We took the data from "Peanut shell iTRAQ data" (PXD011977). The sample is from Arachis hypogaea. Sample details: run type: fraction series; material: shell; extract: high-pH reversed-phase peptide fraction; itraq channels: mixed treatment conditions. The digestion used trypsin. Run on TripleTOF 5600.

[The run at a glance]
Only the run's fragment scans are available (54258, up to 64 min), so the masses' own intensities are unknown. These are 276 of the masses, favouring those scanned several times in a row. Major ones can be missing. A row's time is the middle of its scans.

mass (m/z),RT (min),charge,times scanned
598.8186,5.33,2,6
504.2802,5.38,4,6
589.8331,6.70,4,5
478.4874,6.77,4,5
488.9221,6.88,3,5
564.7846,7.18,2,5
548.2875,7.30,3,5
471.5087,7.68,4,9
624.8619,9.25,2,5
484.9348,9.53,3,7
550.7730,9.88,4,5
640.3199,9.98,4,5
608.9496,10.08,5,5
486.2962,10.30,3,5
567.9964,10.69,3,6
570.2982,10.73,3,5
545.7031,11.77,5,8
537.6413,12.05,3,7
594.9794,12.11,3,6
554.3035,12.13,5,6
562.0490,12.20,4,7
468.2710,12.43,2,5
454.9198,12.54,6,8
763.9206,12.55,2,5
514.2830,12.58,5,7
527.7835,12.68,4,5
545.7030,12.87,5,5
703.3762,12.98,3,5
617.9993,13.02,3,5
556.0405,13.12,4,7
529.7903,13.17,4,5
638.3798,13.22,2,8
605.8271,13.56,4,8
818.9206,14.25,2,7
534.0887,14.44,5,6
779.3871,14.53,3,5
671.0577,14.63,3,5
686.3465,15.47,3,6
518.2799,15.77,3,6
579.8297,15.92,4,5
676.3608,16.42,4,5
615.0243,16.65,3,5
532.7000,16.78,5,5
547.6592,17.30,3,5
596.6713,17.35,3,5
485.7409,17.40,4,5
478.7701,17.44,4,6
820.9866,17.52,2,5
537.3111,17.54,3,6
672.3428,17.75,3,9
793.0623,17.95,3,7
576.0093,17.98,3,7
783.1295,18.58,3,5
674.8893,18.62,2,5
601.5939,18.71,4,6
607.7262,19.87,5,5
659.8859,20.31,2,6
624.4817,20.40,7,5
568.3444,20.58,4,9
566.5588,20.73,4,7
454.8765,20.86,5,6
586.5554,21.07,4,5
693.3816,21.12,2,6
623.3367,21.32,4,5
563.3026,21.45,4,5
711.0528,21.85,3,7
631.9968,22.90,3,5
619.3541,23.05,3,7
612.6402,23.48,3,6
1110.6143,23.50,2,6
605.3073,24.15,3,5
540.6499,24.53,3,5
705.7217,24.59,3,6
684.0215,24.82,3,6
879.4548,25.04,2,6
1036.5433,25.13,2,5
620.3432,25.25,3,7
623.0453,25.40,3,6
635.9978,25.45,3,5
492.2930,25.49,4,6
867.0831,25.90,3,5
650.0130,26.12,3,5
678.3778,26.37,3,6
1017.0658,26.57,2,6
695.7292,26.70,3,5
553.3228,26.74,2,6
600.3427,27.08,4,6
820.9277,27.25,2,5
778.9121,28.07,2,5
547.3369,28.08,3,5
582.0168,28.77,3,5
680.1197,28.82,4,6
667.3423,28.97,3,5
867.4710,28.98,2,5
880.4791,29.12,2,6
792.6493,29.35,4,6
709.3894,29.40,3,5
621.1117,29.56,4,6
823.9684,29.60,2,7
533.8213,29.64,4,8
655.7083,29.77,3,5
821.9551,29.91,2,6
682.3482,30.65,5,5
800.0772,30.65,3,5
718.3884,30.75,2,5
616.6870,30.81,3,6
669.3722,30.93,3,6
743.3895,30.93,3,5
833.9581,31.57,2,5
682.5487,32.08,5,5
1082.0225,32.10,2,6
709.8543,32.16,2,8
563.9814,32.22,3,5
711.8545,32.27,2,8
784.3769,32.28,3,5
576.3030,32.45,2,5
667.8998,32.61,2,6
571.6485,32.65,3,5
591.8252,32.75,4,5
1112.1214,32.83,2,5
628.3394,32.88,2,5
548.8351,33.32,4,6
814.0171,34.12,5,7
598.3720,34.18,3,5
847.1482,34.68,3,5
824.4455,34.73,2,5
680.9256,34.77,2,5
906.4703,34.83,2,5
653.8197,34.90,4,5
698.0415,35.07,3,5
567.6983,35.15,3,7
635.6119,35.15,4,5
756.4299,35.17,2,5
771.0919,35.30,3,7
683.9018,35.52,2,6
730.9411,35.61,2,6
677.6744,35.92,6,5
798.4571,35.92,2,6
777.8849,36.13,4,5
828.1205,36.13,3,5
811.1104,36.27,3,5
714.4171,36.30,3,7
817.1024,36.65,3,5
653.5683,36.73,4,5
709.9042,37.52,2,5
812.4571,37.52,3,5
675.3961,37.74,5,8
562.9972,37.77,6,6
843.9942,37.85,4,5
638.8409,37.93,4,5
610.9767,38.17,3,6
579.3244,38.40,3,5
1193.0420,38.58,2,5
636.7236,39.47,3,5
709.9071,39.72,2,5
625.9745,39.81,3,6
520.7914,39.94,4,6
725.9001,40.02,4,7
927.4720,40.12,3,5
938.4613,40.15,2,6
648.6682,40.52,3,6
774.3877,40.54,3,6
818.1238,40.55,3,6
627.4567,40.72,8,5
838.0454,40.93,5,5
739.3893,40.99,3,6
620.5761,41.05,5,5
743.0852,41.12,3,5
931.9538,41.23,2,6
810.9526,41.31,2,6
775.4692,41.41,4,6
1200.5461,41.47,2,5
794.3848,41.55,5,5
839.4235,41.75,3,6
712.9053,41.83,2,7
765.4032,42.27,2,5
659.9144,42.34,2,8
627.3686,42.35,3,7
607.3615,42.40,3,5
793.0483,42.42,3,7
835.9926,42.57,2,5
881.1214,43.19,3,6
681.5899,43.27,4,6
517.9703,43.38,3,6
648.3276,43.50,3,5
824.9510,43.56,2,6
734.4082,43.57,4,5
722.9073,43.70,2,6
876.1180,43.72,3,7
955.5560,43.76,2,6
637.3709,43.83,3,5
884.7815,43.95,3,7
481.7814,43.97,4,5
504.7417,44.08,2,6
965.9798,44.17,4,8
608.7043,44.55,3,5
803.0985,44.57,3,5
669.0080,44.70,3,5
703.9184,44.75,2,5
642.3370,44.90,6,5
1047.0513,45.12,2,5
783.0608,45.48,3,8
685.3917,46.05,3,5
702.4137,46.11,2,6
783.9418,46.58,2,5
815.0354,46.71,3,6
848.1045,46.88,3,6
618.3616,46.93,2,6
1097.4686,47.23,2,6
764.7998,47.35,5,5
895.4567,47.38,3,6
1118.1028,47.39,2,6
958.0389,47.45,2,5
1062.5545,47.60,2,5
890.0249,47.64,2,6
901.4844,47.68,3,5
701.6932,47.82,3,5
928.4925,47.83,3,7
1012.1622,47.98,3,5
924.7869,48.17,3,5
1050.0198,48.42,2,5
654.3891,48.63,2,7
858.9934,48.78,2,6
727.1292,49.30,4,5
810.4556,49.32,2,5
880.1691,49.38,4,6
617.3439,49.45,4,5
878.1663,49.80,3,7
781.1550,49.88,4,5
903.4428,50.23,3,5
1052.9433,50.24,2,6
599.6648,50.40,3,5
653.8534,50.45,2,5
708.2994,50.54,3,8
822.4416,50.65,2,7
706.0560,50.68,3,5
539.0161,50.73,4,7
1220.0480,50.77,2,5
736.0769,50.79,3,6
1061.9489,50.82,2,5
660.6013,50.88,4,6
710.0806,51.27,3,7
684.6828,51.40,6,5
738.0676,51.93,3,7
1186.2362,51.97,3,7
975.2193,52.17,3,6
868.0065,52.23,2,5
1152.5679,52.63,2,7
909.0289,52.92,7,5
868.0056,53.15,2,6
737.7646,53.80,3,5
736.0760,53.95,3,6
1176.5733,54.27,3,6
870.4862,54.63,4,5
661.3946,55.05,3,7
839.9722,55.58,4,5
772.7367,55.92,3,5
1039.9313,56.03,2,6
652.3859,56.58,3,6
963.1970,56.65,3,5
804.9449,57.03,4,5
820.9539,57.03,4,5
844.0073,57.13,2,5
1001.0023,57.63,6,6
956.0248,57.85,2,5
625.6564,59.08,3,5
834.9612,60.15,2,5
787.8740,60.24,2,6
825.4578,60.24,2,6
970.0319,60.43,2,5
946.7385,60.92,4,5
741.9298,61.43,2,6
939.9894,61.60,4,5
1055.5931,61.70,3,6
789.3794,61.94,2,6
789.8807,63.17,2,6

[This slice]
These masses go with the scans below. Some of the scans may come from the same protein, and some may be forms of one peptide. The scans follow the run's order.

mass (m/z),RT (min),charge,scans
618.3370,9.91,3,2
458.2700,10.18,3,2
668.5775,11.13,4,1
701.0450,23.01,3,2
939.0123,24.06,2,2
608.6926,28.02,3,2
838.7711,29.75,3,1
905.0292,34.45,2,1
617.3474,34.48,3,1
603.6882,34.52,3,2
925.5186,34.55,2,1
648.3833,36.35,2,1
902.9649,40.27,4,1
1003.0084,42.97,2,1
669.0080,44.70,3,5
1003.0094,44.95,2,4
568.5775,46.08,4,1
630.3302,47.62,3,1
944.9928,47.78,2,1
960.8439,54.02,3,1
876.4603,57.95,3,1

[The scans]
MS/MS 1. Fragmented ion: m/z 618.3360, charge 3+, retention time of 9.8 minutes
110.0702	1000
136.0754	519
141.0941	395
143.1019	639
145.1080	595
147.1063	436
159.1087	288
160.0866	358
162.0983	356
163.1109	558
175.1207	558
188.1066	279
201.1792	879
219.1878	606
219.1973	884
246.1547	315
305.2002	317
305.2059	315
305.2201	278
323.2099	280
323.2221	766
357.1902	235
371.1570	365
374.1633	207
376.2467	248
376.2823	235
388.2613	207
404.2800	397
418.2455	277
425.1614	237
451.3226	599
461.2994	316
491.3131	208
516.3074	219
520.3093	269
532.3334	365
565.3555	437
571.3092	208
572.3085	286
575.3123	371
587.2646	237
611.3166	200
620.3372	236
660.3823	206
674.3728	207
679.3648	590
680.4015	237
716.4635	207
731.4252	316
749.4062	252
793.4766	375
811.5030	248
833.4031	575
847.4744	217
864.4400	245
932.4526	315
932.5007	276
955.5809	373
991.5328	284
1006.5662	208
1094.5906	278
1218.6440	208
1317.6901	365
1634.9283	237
Likeliest peptide: (+304.21)-AVGVWDEIYRNAR
Estimated confidence: probable
Source protein: Glycosyl transferase family 1 domain-containing protein (Ahy_B09g098608, A0A444XRR2)
Matched peaks: 175.1207 [y1+]; 246.1547 [y2+]; 516.3074 [y4+]; 679.3648 [y5+]; 376.2467 [b1+]; 532.3334 [b3+]; 932.5007 [b6+]; 136.0754 [imm Y]

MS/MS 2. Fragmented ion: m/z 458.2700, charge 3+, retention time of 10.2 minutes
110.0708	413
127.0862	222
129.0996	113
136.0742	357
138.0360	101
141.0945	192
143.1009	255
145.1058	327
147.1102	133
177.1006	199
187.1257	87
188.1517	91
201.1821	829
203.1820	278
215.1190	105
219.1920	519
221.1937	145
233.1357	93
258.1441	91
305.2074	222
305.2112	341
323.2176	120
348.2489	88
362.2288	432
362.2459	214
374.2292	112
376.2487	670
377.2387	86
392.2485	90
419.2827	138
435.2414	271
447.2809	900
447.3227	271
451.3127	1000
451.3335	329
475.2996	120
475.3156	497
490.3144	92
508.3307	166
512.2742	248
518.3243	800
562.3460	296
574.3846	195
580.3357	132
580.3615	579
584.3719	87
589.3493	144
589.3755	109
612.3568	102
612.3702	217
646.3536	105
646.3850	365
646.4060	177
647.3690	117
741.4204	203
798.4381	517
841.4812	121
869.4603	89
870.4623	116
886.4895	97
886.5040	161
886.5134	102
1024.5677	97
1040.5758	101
Likeliest peptide: (+304.21)-AAAAGFEK(+304.21)
Estimated confidence: confident
Source protein: Photosystem II D2 protein (DS421_19g655850, A0A6B9V8M8)
Matched peaks: 451.3127 [y1+]; 580.3615 [y2+]; 376.2487 [b1+]; 447.2809 [b2+]; 518.3243 [b3+]; 646.3850 [b5+]; 562.3460 [y2-H2O+]; 348.2489 [a1+]; 305.2112 [tag ion]

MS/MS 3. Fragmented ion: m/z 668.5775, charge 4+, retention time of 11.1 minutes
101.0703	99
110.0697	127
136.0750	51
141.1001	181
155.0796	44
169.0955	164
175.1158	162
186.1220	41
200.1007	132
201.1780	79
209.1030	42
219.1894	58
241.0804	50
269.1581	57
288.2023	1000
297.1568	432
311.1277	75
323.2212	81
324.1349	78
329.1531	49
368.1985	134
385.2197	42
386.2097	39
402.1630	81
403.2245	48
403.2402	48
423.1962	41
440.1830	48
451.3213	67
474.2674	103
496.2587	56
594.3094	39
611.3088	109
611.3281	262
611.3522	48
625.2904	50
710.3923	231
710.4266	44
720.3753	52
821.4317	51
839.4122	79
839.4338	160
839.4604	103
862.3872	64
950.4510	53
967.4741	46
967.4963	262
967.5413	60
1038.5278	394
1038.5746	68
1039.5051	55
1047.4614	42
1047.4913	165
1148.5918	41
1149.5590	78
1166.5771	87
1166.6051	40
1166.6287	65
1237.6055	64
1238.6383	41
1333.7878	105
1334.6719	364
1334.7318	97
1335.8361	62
Likeliest peptide: unidentified

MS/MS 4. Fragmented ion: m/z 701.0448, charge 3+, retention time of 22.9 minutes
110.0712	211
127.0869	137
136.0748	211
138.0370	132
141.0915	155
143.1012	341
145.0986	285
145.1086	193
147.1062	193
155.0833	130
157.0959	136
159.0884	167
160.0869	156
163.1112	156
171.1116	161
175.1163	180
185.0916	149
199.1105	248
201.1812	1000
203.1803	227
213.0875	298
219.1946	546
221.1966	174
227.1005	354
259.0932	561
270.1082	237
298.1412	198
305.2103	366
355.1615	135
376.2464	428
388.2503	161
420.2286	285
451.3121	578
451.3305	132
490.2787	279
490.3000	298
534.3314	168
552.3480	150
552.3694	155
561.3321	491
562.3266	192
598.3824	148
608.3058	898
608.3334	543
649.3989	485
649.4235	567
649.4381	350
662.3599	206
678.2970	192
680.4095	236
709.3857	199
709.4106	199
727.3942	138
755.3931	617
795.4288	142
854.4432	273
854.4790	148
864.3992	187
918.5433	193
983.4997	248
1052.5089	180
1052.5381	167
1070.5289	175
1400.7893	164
Likeliest peptide: (+304.21)-TSDFVESLGPDPTK(+304.21)
Estimated confidence: probable
Source protein: Ubiquitin carboxyl-terminal hydrolase 26 (Ahy_A06g030331, A0A445CW32)
Matched peaks: 451.3121 [y1+]; 552.3694 [y2+]; 649.4235 [y3+]; 755.3931 [b4+]; 854.4432 [b5+]; 983.4997 [b6+]; 1070.5289 [b7+]; 1052.5089 [b7-H2O+]; 727.3942 [a4+]; 305.2103 [tag ion]

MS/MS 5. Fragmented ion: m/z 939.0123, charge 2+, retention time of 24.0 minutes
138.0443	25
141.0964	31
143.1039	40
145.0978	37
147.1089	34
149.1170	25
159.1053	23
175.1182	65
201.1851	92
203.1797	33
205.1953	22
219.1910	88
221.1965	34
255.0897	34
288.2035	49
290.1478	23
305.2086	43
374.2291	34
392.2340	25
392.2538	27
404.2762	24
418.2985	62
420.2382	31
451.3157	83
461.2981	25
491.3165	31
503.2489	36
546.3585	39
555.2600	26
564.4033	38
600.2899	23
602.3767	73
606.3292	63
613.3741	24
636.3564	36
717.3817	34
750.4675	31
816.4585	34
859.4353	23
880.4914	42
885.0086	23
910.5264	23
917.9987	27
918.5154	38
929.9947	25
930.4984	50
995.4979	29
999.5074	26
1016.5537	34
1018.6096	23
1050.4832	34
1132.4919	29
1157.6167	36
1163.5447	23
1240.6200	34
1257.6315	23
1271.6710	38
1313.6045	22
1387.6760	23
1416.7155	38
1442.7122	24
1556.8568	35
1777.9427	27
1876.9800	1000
Likeliest peptide: (+304.21)-LQVSEAEVN(+0.98)NISIR
Estimated confidence: possible
Other possibilities: (+304.21)-LQVSEAEVNN(+0.98)ISIR, unlikely
These differ only in where the modification sits.
Source protein: Outer envelope protein 80, chloroplastic (Ahy_B07g087615, A0A444YCL4), if the peptide is right
Matched peaks, assuming the first: 175.1182 [y1+]; 288.2035 [y2+]; 717.3817 [y6+]; 816.4585 [y7+]; 1016.5537 [y9+]; 418.2985 [b1+]; 546.3585 [b2+]; 999.5074 [y9-NH3+]; 1442.7122 [y13-NH3+]; 929.9947 [precursor-H2O++]; 930.4984 [precursor-NH3++]

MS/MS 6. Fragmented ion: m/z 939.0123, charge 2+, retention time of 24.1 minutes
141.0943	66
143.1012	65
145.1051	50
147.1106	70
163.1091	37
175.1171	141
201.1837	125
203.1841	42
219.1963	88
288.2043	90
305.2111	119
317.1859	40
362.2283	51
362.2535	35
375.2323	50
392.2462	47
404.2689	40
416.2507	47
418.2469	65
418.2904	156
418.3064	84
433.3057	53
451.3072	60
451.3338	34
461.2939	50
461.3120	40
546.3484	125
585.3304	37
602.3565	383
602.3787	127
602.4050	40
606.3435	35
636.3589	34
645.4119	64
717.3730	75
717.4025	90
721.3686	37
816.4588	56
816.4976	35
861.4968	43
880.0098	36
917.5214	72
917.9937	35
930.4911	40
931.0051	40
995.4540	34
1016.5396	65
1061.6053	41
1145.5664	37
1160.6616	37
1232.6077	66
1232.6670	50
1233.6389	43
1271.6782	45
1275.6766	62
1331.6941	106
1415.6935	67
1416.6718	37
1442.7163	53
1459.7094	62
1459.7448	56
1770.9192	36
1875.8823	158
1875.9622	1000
Likeliest peptide: (+304.21)-LQVSEAEVN(+0.98)NISIR
Estimated confidence: confident
Source protein: Outer envelope protein 80, chloroplastic (Ahy_B07g087615, A0A444YCL4)
Matched peaks: 175.1171 [y1+]; 288.2043 [y2+]; 375.2323 [y3+]; 602.3565 [y5+]; 717.4025 [y6+]; 816.4588 [y7+]; 1016.5396 [y9+]; 1145.5664 [y10+]; 1232.6077 [y11+]; 1331.6941 [y12+]; 1459.7448 [y13+]; 418.2904 [b1+]; 546.3484 [b2+]; 645.4119 [b3+]; 861.4968 [b5+]; 1160.6616 [b8+]; 1275.6766 [b9+]; 585.3304 [y5-NH3+]; 1442.7163 [y13-NH3+]; 721.3686 [y13-H2O++]; 930.4911 [precursor-NH3++]; 305.2111 [tag ion]

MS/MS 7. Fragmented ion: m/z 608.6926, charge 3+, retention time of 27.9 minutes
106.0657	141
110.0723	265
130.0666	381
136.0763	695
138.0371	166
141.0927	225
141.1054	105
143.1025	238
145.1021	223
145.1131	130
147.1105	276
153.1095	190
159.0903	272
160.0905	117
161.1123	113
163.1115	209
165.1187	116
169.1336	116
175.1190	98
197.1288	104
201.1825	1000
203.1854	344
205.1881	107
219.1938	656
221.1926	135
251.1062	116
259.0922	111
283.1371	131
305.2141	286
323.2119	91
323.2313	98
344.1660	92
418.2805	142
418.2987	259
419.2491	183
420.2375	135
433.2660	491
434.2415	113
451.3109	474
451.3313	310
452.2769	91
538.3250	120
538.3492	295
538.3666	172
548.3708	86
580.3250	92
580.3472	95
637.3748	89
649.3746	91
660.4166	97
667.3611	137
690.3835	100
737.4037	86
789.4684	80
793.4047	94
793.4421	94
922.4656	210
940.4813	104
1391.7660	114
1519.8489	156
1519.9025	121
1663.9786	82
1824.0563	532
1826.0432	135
Likeliest peptide: (+304.21)-LLEELERGEK(+304.21)
Estimated confidence: probable
Source protein: Ubiquitin-conjugating enzyme 2 (Ahy_A03g010809, Q45W76)
Matched peaks: 451.3109 [y1+]; 580.3472 [y2+]; 637.3748 [y3+]; 418.2987 [b1+]; 660.4166 [b3+]; 789.4684 [b4+]; 1824.0563 [precursor+]

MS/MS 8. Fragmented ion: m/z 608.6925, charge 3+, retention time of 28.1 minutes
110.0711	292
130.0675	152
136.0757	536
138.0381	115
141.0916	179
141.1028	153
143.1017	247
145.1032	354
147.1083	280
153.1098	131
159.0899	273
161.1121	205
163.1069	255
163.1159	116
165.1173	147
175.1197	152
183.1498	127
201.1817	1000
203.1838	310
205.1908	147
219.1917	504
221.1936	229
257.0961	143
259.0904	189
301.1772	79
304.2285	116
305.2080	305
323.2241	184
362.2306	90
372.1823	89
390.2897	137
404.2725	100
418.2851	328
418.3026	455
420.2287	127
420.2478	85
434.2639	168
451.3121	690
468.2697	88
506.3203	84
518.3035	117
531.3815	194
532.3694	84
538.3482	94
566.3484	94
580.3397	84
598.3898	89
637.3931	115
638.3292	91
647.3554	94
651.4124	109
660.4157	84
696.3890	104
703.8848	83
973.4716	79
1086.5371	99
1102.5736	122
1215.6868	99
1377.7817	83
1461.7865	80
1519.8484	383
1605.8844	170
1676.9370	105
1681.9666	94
The same precursor as scan 7 and at about the same time. Recurring here: that scan's b1+, b3+ and y1+.
Likeliest peptide: (+304.21)-LLEELERGEK(+304.21)
Estimated confidence: confident
Source protein: Ubiquitin-conjugating enzyme 2 (Ahy_A03g010809, Q45W76)
Matched peaks: 451.3121 [y1+]; 637.3931 [y3+]; 518.3035 [y6++]; 647.3554 [y8++]; 703.8848 [y9++]; 418.3026 [b1+]; 531.3815 [b2+]; 660.4157 [b3+]

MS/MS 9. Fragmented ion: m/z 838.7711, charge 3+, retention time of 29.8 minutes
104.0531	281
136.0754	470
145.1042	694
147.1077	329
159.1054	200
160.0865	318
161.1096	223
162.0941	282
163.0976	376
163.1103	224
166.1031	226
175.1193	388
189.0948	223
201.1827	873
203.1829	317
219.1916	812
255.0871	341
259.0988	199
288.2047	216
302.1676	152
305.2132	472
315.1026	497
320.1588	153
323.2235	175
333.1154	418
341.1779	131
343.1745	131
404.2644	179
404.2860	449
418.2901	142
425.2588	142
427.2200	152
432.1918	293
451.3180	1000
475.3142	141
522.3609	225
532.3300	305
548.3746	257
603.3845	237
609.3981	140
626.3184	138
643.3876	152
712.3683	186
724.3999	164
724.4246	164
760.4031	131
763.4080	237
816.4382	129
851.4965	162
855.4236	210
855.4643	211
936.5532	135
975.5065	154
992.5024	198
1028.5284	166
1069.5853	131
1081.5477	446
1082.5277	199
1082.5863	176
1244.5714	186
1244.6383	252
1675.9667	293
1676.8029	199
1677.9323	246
Likeliest peptide: (+304.21)-VQAC(+57.02)TQEEVNN(+0.98)VIDSAK(+304.21)
Estimated confidence: unlikely
Other possibilities: (+304.21)-VQAC(+57.02)TQEEVN(+0.98)NVIDSAK(+304.21), unlikely; (+304.21)-VQAC(+57.02)TQEEVNNVIDSAK(+304.21) with an M+1 precursor, unlikely
A deamidated peptide is hard to tell from a heavier isotope of the unmodified one.
Source protein: NADP-dependent glyceraldehyde-3-phosphate dehydrogenase (Ahy_A06g030536, A0A445CWK8)
Matched peaks, assuming the first: 451.3180 [y1+]; 522.3609 [y2+]; 609.3981 [y3+]; 724.4246 [y4+]; 936.5532 [y6+]; 404.2860 [b1+]; 532.3300 [b2+]; 603.3845 [b3+]; 763.4080 [b4+]; 992.5024 [b6+]; 975.5065 [b6-NH3+]; 305.2132 [tag ion]

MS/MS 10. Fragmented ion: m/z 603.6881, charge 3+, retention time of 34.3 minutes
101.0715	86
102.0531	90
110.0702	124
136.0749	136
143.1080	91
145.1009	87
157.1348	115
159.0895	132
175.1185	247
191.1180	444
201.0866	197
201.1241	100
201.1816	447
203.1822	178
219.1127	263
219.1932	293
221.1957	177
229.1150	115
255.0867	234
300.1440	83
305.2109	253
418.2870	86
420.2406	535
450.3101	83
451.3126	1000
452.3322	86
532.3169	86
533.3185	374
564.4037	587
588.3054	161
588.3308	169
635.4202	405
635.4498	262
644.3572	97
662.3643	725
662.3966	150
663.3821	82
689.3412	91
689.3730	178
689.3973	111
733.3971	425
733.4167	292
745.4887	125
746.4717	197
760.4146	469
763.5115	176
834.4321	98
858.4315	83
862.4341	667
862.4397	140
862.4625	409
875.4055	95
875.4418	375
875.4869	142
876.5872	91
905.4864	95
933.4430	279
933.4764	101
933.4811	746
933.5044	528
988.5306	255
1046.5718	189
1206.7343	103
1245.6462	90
Likeliest peptide: (+304.21)-DLEAEALQALK(+304.21)
Estimated confidence: confident
Source protein: Outer envelope protein 80, chloroplastic (Ahy_B07g087615, A0A444YCL4)
Matched peaks: 451.3126 [y1+]; 564.4037 [y2+]; 635.4498 [y3+]; 763.5115 [y4+]; 876.5872 [y5+]; 420.2406 [b1+]; 533.3185 [b2+]; 662.3643 [b3+]; 733.3971 [b4+]; 862.4397 [b5+]; 933.4811 [b6+]; 1046.5718 [b7+]; 1245.6462 [b9+]; 745.4887 [y4-H2O+]; 746.4717 [y4-NH3+]; 644.3572 [b3-H2O+]; 905.4864 [a6+]; 101.0715 [imm Q]; 305.2109 [tag ion]

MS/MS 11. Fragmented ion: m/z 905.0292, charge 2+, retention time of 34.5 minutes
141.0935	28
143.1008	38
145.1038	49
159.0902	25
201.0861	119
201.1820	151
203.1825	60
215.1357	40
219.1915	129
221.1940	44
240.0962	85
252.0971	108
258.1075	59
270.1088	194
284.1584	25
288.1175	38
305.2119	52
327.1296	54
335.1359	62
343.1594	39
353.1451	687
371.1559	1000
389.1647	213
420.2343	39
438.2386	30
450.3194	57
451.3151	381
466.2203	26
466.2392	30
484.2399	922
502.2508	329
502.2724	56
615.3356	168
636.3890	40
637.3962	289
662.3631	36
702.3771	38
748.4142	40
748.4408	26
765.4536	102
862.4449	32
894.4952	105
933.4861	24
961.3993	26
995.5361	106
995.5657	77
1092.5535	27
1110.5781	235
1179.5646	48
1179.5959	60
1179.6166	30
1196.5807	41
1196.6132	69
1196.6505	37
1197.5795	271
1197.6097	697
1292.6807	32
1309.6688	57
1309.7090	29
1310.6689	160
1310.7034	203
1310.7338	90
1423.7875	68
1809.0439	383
The same neutral mass as scan 10, at another charge and at about the same time. Shared peaks include scan 10's b1+, b3+, b5+, b6+ and y1+.
Likeliest peptide: (+304.21)-DLEAEALQALK(+304.21)
Estimated confidence: probable
Source protein: Outer envelope protein 80, chloroplastic (Ahy_B07g087615, A0A444YCL4)
Matched peaks: 451.3151 [y1+]; 420.2343 [b1+]; 662.3631 [b3+]; 862.4449 [b5+]; 933.4861 [b6+]; 1809.0439 [precursor+]; 305.2119 [tag ion]

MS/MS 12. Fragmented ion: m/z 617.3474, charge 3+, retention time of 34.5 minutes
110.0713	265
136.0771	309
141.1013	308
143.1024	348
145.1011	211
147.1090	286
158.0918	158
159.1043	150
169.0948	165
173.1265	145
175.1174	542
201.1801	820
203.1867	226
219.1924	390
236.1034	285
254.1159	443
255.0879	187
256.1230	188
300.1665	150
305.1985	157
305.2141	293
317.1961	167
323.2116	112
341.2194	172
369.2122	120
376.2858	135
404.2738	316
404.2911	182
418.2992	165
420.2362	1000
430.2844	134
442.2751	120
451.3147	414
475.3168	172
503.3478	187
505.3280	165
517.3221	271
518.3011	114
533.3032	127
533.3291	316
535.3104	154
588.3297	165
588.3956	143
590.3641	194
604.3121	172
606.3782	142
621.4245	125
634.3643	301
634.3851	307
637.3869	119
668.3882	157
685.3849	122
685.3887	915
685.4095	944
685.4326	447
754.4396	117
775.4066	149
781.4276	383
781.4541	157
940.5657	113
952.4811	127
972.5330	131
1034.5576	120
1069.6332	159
Likeliest peptide: (+304.21)-DLTFPSSIPASLAAR
Estimated confidence: confident
Source protein: non-specific serine/threonine protein kinase (Ahy_B01g051429, A0A445ALT2)
Matched peaks: 175.1174 [y1+]; 317.1961 [y3+]; 430.2844 [y4+]; 685.4095 [y7+]; 972.5330 [y10+]; 535.3104 [y11++]; 420.2362 [b1+]; 533.3291 [b2+]; 634.3643 [b3+]; 781.4276 [b4+]; 158.0918 [y1-NH3+]; 300.1665 [y3-NH3+]; 781.4541 [y8-NH3+]; 1034.5576 [b7-H2O+]; 505.3280 [a2+]; 606.3782 [a3+]; 369.2122 [internal SIPA]; 305.2141 [tag ion]

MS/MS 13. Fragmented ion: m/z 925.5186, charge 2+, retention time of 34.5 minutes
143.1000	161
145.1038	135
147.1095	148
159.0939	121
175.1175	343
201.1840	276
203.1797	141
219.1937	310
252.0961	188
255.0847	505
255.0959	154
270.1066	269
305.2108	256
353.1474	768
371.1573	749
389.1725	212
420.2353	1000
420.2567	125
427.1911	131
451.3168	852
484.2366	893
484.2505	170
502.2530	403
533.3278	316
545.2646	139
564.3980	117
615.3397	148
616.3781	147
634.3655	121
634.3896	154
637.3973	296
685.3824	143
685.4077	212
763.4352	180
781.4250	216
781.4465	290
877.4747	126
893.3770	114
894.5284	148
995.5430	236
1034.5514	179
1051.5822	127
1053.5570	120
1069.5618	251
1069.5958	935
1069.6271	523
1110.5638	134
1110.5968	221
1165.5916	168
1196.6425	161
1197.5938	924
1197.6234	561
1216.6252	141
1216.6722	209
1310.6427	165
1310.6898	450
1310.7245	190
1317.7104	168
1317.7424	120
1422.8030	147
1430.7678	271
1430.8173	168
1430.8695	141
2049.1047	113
The same neutral mass as scan 12, at another charge and at about the same time. Recurring here: that scan's b1+, b2+, b3+, y1+ and y7+.
Likeliest peptide: (+304.21)-DLTFPSSIPASLAAR
Estimated confidence: probable
Source protein: non-specific serine/threonine protein kinase (Ahy_B01g051429, A0A445ALT2)
Matched peaks: 175.1175 [y1+]; 685.4077 [y7+]; 1069.5958 [y11+]; 1216.6722 [y12+]; 1317.7104 [y13+]; 1430.8173 [y14+]; 420.2353 [b1+]; 533.3278 [b2+]; 634.3655 [b3+]; 781.4465 [b4+]; 1051.5822 [y11-H2O+]; 763.4352 [b4-H2O+]; 1034.5514 [b7-H2O+]; 305.2108 [tag ion]

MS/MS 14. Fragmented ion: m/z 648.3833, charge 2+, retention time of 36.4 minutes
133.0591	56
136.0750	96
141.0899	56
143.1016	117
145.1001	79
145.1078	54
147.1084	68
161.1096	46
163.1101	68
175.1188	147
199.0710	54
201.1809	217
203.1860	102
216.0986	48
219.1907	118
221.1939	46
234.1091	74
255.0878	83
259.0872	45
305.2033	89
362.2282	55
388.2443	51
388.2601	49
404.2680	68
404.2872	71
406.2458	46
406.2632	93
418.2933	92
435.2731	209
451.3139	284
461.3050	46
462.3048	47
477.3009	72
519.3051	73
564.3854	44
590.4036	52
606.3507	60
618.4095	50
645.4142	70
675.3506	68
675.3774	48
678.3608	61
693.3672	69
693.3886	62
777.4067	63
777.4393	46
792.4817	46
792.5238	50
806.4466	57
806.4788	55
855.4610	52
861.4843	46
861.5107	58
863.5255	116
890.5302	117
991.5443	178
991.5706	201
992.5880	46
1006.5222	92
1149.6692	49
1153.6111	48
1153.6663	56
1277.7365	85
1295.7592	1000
Likeliest peptide: (+304.21)-TIVQDLFR
Estimated confidence: probable
Source protein: Ubiquitin carboxyl-terminal hydrolase 26 (Ahy_A06g030331, A0A445CW32)
Matched peaks: 175.1188 [y1+]; 435.2731 [y3+]; 678.3608 [y5+]; 777.4393 [y6+]; 890.5302 [y7+]; 406.2632 [b1+]; 618.4095 [b3+]; 861.5107 [b5+]

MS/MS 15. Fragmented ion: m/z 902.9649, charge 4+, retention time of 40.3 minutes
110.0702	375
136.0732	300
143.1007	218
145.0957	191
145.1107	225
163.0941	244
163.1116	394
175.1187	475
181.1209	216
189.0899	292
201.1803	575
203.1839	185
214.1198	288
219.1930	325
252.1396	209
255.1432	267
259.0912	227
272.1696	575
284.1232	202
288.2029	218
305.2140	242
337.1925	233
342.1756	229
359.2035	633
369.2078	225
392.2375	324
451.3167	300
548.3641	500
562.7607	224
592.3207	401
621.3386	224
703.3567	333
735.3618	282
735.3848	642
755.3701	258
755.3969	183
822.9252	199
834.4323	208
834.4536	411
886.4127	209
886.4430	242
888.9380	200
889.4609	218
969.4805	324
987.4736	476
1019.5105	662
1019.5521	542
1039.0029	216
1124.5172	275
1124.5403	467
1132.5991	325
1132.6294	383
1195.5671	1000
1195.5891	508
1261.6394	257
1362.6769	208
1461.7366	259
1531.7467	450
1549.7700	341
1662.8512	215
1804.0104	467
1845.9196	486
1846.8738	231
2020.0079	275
Likeliest peptide: (+304.21)-SAEYMTHAPLGSLNSVGGVATEINAVNYVSPR
Estimated confidence: confident
Source protein: Photosystem II D2 protein (DS421_19g655850, A0A6B9V8M8)
Matched peaks: 175.1187 [y1+]; 272.1696 [y2+]; 359.2035 [y3+]; 621.3386 [y5+]; 735.3848 [y6+]; 834.4536 [y7+]; 1019.5105 [y9+]; 1132.5991 [y10+]; 1261.6394 [y11+]; 1362.6769 [y12+]; 392.2375 [b1+]; 592.3207 [b3+]; 755.3969 [b4+]; 886.4430 [b5+]; 987.4736 [b6+]; 1124.5403 [b7+]; 562.7607 [b7++]; 1195.5671 [b8+]; 703.3567 [b10++]; 1549.7700 [b12+]; 1662.8512 [b13+]; 888.9380 [b14++]; 2020.0079 [b17+]; 1039.0029 [b18++]; 255.1432 [y2-NH3+]; 342.1756 [y3-NH3+]; 969.4805 [b6-H2O+]; 1531.7467 [b12-H2O+]; 822.9252 [b13-H2O++]; 1845.9196 [b15-H2O+]; 1846.8738 [b15-NH3+]; 214.1198 [internal VN]; 110.0702 [imm H]; 136.0732 [imm Y]; 305.2140 [tag ion]

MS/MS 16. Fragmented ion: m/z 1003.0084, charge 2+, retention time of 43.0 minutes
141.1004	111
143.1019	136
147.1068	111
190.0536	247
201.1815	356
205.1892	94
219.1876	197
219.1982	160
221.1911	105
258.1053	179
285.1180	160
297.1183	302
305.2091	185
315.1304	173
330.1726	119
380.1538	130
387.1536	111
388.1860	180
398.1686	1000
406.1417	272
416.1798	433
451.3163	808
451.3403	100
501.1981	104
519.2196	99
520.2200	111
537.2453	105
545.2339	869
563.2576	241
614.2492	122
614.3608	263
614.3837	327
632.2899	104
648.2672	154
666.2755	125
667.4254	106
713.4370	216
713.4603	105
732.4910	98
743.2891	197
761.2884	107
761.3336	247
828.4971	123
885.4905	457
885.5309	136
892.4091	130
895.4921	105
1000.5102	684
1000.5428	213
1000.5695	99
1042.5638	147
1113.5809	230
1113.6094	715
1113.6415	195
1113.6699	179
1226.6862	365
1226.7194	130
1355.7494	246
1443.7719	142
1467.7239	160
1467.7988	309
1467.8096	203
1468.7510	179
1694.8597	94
Likeliest peptide: (+42.01)-AGSGTFSEIIDGDVYK(+304.21)
Estimated confidence: confident
Source protein: NADP-dependent glyceraldehyde-3-phosphate dehydrogenase (Ahy_A06g030536, A0A445CWK8)
Matched peaks: 451.3163 [y1+]; 614.3837 [y2+]; 713.4603 [y3+]; 885.4905 [y5+]; 1000.5102 [y6+]; 1113.6094 [y7+]; 1226.6862 [y8+]; 1355.7494 [y9+]; 258.1053 [b3+]; 315.1304 [b4+]; 416.1798 [b5+]; 892.4091 [b9+]; 297.1183 [b4-H2O+]; 398.1686 [b5-H2O+]; 545.2339 [b6-H2O+]; 388.1860 [a5+]; 387.1536 [internal DGDV]

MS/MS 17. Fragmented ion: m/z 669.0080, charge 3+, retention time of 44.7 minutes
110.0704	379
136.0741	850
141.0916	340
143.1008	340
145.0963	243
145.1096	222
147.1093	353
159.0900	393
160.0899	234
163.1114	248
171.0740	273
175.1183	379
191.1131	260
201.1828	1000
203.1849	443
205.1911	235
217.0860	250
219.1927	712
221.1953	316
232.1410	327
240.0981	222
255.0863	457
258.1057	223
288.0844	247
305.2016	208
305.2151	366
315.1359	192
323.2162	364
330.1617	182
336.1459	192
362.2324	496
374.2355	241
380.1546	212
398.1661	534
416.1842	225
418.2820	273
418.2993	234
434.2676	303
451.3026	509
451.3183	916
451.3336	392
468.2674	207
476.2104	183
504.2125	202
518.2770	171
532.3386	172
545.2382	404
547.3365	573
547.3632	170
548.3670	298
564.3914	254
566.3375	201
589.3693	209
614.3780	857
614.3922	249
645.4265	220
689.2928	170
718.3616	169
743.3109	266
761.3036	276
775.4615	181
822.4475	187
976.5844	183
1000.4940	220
Same neutral mass as scan 16, in a different charge state, but 2 min later. Recurring here: that scan's b3+, b4+, b5+, y1+ and y2+.
Likeliest peptide: (+42.01)-AGSGTFSEIIDGDVYK(+304.21)
Estimated confidence: probable
Source protein: NADP-dependent glyceraldehyde-3-phosphate dehydrogenase (Ahy_A06g030536, A0A445CWK8)
Matched peaks: 451.3183 [y1+]; 614.3780 [y2+]; 171.0740 [b2+]; 258.1057 [b3+]; 315.1359 [b4+]; 416.1842 [b5+]; 240.0981 [b3-H2O+]; 398.1661 [b5-H2O+]; 545.2382 [b6-H2O+]; 761.3036 [b8-H2O+]; 288.0844 [internal DGD]; 136.0741 [imm Y]

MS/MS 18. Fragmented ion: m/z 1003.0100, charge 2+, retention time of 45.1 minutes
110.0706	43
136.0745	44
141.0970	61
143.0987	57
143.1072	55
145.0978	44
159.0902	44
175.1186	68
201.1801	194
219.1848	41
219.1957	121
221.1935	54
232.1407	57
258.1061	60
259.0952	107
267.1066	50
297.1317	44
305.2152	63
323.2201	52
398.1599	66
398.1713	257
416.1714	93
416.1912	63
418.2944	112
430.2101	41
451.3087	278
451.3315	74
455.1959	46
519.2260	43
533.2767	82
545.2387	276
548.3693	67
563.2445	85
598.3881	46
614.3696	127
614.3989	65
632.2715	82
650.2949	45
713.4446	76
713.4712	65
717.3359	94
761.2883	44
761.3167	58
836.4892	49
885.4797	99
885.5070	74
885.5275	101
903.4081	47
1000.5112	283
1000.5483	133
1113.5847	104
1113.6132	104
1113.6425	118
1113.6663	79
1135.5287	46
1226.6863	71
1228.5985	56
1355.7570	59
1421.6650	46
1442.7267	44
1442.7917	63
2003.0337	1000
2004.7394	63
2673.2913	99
Same precursor as scan 16, but 2 min later. Recurring here: scan 16's y1+, y2+, y3+, y5+, y6+, y7+, y8+ and y9+.
Likeliest peptide: (+42.01)-AGSGTFSEIIDGDVYK(+304.21)
Estimated confidence: confident
Source protein: NADP-dependent glyceraldehyde-3-phosphate dehydrogenase (Ahy_A06g030536, A0A445CWK8)
Matched peaks: 451.3087 [y1+]; 614.3696 [y2+]; 713.4446 [y3+]; 885.5070 [y5+]; 1000.5112 [y6+]; 1113.6132 [y7+]; 1226.6863 [y8+]; 1355.7570 [y9+]; 1442.7917 [y10+]; 258.1061 [b3+]; 416.1714 [b5+]; 563.2445 [b6+]; 398.1713 [b5-H2O+]; 545.2387 [b6-H2O+]; 632.2715 [b7-H2O+]; 761.3167 [b8-H2O+]; 136.0745 [imm Y]

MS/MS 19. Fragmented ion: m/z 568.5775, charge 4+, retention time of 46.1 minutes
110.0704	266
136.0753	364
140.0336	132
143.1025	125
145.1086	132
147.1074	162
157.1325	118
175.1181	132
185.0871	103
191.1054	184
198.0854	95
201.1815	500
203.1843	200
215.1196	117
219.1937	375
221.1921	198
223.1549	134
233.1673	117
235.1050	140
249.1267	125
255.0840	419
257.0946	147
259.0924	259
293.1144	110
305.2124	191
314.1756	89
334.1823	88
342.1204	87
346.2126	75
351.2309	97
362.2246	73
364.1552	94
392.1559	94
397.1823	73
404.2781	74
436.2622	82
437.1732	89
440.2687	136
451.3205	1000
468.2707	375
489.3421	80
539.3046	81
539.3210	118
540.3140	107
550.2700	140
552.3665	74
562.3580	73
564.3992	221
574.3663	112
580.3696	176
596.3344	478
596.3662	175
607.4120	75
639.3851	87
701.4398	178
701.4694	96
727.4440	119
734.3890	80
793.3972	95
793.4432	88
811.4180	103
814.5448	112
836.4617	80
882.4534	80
Likeliest peptide: (+304.21)-YAGAGSAIEYAVLHLK(+304.21)
Estimated confidence: confident
Source protein: Carbonic anhydrase (Ahy_B05g075757, A0A444Z1Z5)
Matched peaks: 451.3205 [y1+]; 564.3992 [y2+]; 701.4694 [y3+]; 351.2309 [y3++]; 814.5448 [y4+]; 305.2124 [y5+++]; 574.3663 [y7++]; 468.2707 [b1+]; 539.3210 [b2+]; 596.3344 [b3+]; 811.4180 [b6+]; 882.4534 [b7+]; 110.0704 [imm H]; 136.0753 [imm Y]

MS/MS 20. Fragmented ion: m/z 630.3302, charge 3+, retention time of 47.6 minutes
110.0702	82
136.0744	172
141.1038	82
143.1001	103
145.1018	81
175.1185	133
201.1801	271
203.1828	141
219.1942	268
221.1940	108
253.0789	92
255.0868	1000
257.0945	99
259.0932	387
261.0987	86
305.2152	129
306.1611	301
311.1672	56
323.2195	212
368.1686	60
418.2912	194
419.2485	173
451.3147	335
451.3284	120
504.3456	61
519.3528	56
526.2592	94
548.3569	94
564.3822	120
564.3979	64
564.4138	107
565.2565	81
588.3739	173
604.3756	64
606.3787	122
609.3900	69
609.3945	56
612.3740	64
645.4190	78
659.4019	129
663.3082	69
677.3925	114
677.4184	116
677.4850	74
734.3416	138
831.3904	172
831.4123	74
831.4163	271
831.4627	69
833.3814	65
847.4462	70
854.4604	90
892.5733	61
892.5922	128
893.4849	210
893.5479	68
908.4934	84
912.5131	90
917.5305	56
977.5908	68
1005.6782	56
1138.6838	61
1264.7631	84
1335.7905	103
Likeliest peptide: (+304.21)-ITSAFSFPAELDMR
Estimated confidence: confident
Source protein: Ubiquitin carboxyl-terminal hydrolase 26 (Ahy_A06g030331, A0A445CW32)
Matched peaks: 175.1185 [y1+]; 306.1611 [y2+]; 663.3082 [y5+]; 734.3416 [y6+]; 831.4123 [y7+]; 418.2912 [b1+]; 519.3528 [b2+]; 606.3787 [b3+]; 677.4184 [b4+]; 588.3739 [b3-H2O+]; 659.4019 [b4-H2O+]; 305.2152 [tag ion]

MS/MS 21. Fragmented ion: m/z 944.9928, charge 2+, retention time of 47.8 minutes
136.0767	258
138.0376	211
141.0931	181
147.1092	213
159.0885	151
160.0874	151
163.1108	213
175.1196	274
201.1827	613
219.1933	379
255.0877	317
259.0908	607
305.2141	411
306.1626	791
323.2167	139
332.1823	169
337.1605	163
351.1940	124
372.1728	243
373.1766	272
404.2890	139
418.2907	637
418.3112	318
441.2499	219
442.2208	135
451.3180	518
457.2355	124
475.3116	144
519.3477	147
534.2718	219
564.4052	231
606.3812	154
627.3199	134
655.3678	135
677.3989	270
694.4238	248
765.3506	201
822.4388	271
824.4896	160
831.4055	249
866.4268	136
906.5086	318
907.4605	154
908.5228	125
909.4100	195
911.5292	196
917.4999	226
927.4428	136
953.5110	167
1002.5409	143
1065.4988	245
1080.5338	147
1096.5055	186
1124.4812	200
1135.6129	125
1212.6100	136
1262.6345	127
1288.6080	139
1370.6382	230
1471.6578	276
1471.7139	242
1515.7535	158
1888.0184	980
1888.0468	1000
Same neutral mass as scan 20, at another charge and at about the same time. Recurring here: that scan's b1+, b2+, b3+, y1+, y2+ and y7+.
Likeliest peptide: (+304.21)-ITSAFSFPAELDMR
Estimated confidence: confident
Source protein: Ubiquitin carboxyl-terminal hydrolase 26 (Ahy_A06g030331, A0A445CW32)
Matched peaks: 175.1196 [y1+]; 306.1626 [y2+]; 534.2718 [y4+]; 831.4055 [y7+]; 1065.4988 [y9+]; 1370.6382 [y12+]; 1471.7139 [y13+]; 418.2907 [b1+]; 519.3477 [b2+]; 606.3812 [b3+]; 824.4896 [b5+]; 911.5292 [b6+]; 305.2141 [tag ion]

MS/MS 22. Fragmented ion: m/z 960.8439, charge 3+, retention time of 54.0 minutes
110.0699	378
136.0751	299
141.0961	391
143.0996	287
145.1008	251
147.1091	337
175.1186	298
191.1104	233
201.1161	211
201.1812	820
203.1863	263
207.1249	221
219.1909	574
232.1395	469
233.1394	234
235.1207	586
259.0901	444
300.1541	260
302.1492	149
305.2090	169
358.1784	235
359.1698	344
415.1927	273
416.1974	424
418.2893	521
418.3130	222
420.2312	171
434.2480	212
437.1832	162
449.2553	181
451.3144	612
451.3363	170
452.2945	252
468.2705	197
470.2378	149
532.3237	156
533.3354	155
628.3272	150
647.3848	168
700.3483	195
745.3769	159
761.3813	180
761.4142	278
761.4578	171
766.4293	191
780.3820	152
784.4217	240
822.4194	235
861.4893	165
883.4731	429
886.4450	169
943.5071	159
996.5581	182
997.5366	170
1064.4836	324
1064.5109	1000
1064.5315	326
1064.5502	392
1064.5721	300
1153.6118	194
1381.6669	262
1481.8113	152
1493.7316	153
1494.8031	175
Likeliest peptide: (+304.21)-INDNTSDPHTLMQLLVDMSK(+304.21)
Estimated confidence: confident
Source protein: MLP-like protein (Ahy_B09g095632, A0A444XFD9)
Matched peaks: 451.3144 [y1+]; 784.4217 [y4+]; 883.4731 [y5+]; 996.5581 [y6+]; 1481.8113 [y10+]; 418.2893 [b1+]; 761.4142 [b4+]; 1064.5109 [b7+]; 700.3483 [b10++]; 822.4194 [b12++]; 886.4450 [b13++]; 1381.6669 [b10-H2O+]; 110.0699 [imm H]; 305.2090 [tag ion]

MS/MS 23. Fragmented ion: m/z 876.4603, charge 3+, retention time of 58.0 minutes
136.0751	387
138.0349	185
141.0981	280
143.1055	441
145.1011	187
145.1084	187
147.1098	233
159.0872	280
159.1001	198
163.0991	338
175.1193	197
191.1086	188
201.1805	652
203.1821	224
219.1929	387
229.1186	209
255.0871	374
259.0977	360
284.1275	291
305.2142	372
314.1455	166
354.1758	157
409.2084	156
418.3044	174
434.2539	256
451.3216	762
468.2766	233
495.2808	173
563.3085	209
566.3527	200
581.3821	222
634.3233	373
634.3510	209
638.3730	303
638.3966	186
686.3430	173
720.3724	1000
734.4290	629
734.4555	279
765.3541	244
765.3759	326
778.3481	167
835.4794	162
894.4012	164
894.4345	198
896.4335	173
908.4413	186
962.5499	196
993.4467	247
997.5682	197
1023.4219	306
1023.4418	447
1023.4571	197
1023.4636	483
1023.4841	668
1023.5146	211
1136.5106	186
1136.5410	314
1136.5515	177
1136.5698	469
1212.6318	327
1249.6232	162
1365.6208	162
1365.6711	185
Likeliest peptide: (+304.21)-EEAMEELIDVIESTPADK(+304.21)
Estimated confidence: confident
Source protein: DUF1499 family protein (Ahy_A02g005335, A0A445E6F5)
Matched peaks: 451.3216 [y1+]; 566.3527 [y2+]; 734.4290 [y4+]; 835.4794 [y5+]; 434.2539 [b1+]; 563.3085 [b2+]; 634.3233 [b3+]; 765.3759 [b4+]; 894.4345 [b5+]; 1023.4636 [b6+]; 1136.5410 [b7+]; 1249.6232 [b8+]; 305.2142 [tag ion]

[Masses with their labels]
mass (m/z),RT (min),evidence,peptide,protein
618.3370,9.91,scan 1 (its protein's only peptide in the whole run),(+304.21)-AVGVWDEIYRNAR,Glycosyl transferase family 1 domain-containing protein (A0A444XRR2) (rests on one peptide)
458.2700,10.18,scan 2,(+304.21)-AAAAGFEK(+304.21),Photosystem II D2 protein (A0A6B9V8M8)
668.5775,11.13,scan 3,unknown,-
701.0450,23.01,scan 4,(+304.21)-TSDFVESLGPDPTK(+304.21),Ubiquitin carboxyl-terminal hydrolase 26 (A0A445CW32)
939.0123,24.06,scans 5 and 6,(+304.21)-LQVSEAEVN(+0.98)NISIR,"Outer envelope protein 80, chloroplastic (A0A444YCL4)"
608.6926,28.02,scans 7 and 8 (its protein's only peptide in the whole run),(+304.21)-LLEELERGEK(+304.21),Ubiquitin-conjugating enzyme 2 (Q45W76) (rests on one peptide)
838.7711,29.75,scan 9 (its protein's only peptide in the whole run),(+304.21)-VQAC(+57.02)TQEEVNN(+0.98)VIDSAK(+304.21) (uncertain),NADP-dependent glyceraldehyde-3-phosphate dehydrogenase (A0A445CWK8) (rests on one peptide)
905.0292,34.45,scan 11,(+304.21)-DLEAEALQALK(+304.21),"Outer envelope protein 80, chloroplastic (A0A444YCL4)"
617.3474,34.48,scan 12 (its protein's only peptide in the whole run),(+304.21)-DLTFPSSIPASLAAR,non-specific serine/threonine protein kinase (A0A445ALT2) (rests on one peptide)
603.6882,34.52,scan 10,(+304.21)-DLEAEALQALK(+304.21),"Outer envelope protein 80, chloroplastic (A0A444YCL4)"
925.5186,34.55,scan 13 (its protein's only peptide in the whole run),(+304.21)-DLTFPSSIPASLAAR,non-specific serine/threonine protein kinase (A0A445ALT2) (rests on one peptide)
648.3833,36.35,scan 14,(+304.21)-TIVQDLFR,Ubiquitin carboxyl-terminal hydrolase 26 (A0A445CW32)
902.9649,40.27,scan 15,(+304.21)-SAEYMTHAPLGSLNSVGGVATEINAVNYVSPR,Photosystem II D2 protein (A0A6B9V8M8)
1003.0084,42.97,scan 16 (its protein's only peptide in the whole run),(+42.01)-AGSGTFSEIIDGDVYK(+304.21),NADP-dependent glyceraldehyde-3-phosphate dehydrogenase (A0A445CWK8) (rests on one peptide)
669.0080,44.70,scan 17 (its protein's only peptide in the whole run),(+42.01)-AGSGTFSEIIDGDVYK(+304.21),NADP-dependent glyceraldehyde-3-phosphate dehydrogenase (A0A445CWK8) (rests on one peptide)
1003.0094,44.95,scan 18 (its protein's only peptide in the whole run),(+42.01)-AGSGTFSEIIDGDVYK(+304.21),NADP-dependent glyceraldehyde-3-phosphate dehydrogenase (A0A445CWK8) (rests on one peptide)
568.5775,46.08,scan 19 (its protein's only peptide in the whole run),(+304.21)-YAGAGSAIEYAVLHLK(+304.21),Carbonic anhydrase (A0A444Z1Z5) (rests on one peptide)
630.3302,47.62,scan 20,(+304.21)-ITSAFSFPAELDMR,Ubiquitin carboxyl-terminal hydrolase 26 (A0A445CW32)
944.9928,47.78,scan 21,(+304.21)-ITSAFSFPAELDMR,Ubiquitin carboxyl-terminal hydrolase 26 (A0A445CW32)
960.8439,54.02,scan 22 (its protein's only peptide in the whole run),(+304.21)-INDNTSDPHTLMQLLVDMSK(+304.21),MLP-like protein (A0A444XFD9) (rests on one peptide)
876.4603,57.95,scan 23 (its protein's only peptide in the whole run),(+304.21)-EEAMEELIDVIESTPADK(+304.21),DUF1499 family protein (A0A445E6F5) (rests on one peptide)

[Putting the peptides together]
- Scans 2 and 15: 2 peptides of Photosystem II D2 protein (DS421_19g655850, A0A6B9V8M8). These scans cover residues 605-636 and 663-670 of its 686 residues.
- Scans 4, 14, 20 and 21: 3 peptides of Ubiquitin carboxyl-terminal hydrolase 26 (Ahy_A06g030331, A0A445CW32). These scans cover residues 163-176, 290-297 and 397-410 of its 1107 residues.
- Scans 6, 10 and 11: 2 peptides of Outer envelope protein 80, chloroplastic (Ahy_B07g087615, A0A444YCL4). These scans cover residues 131-141 and 259-272 of its 681 residues. Scan 5 may belong here too.
- Scans 9, 16, 17 and 18: 2 peptides of NADP-dependent glyceraldehyde-3-phosphate dehydrogenase (Ahy_A06g030536, A0A445CWK8). These scans cover residues 2-17 and 47-63 of its 496 residues.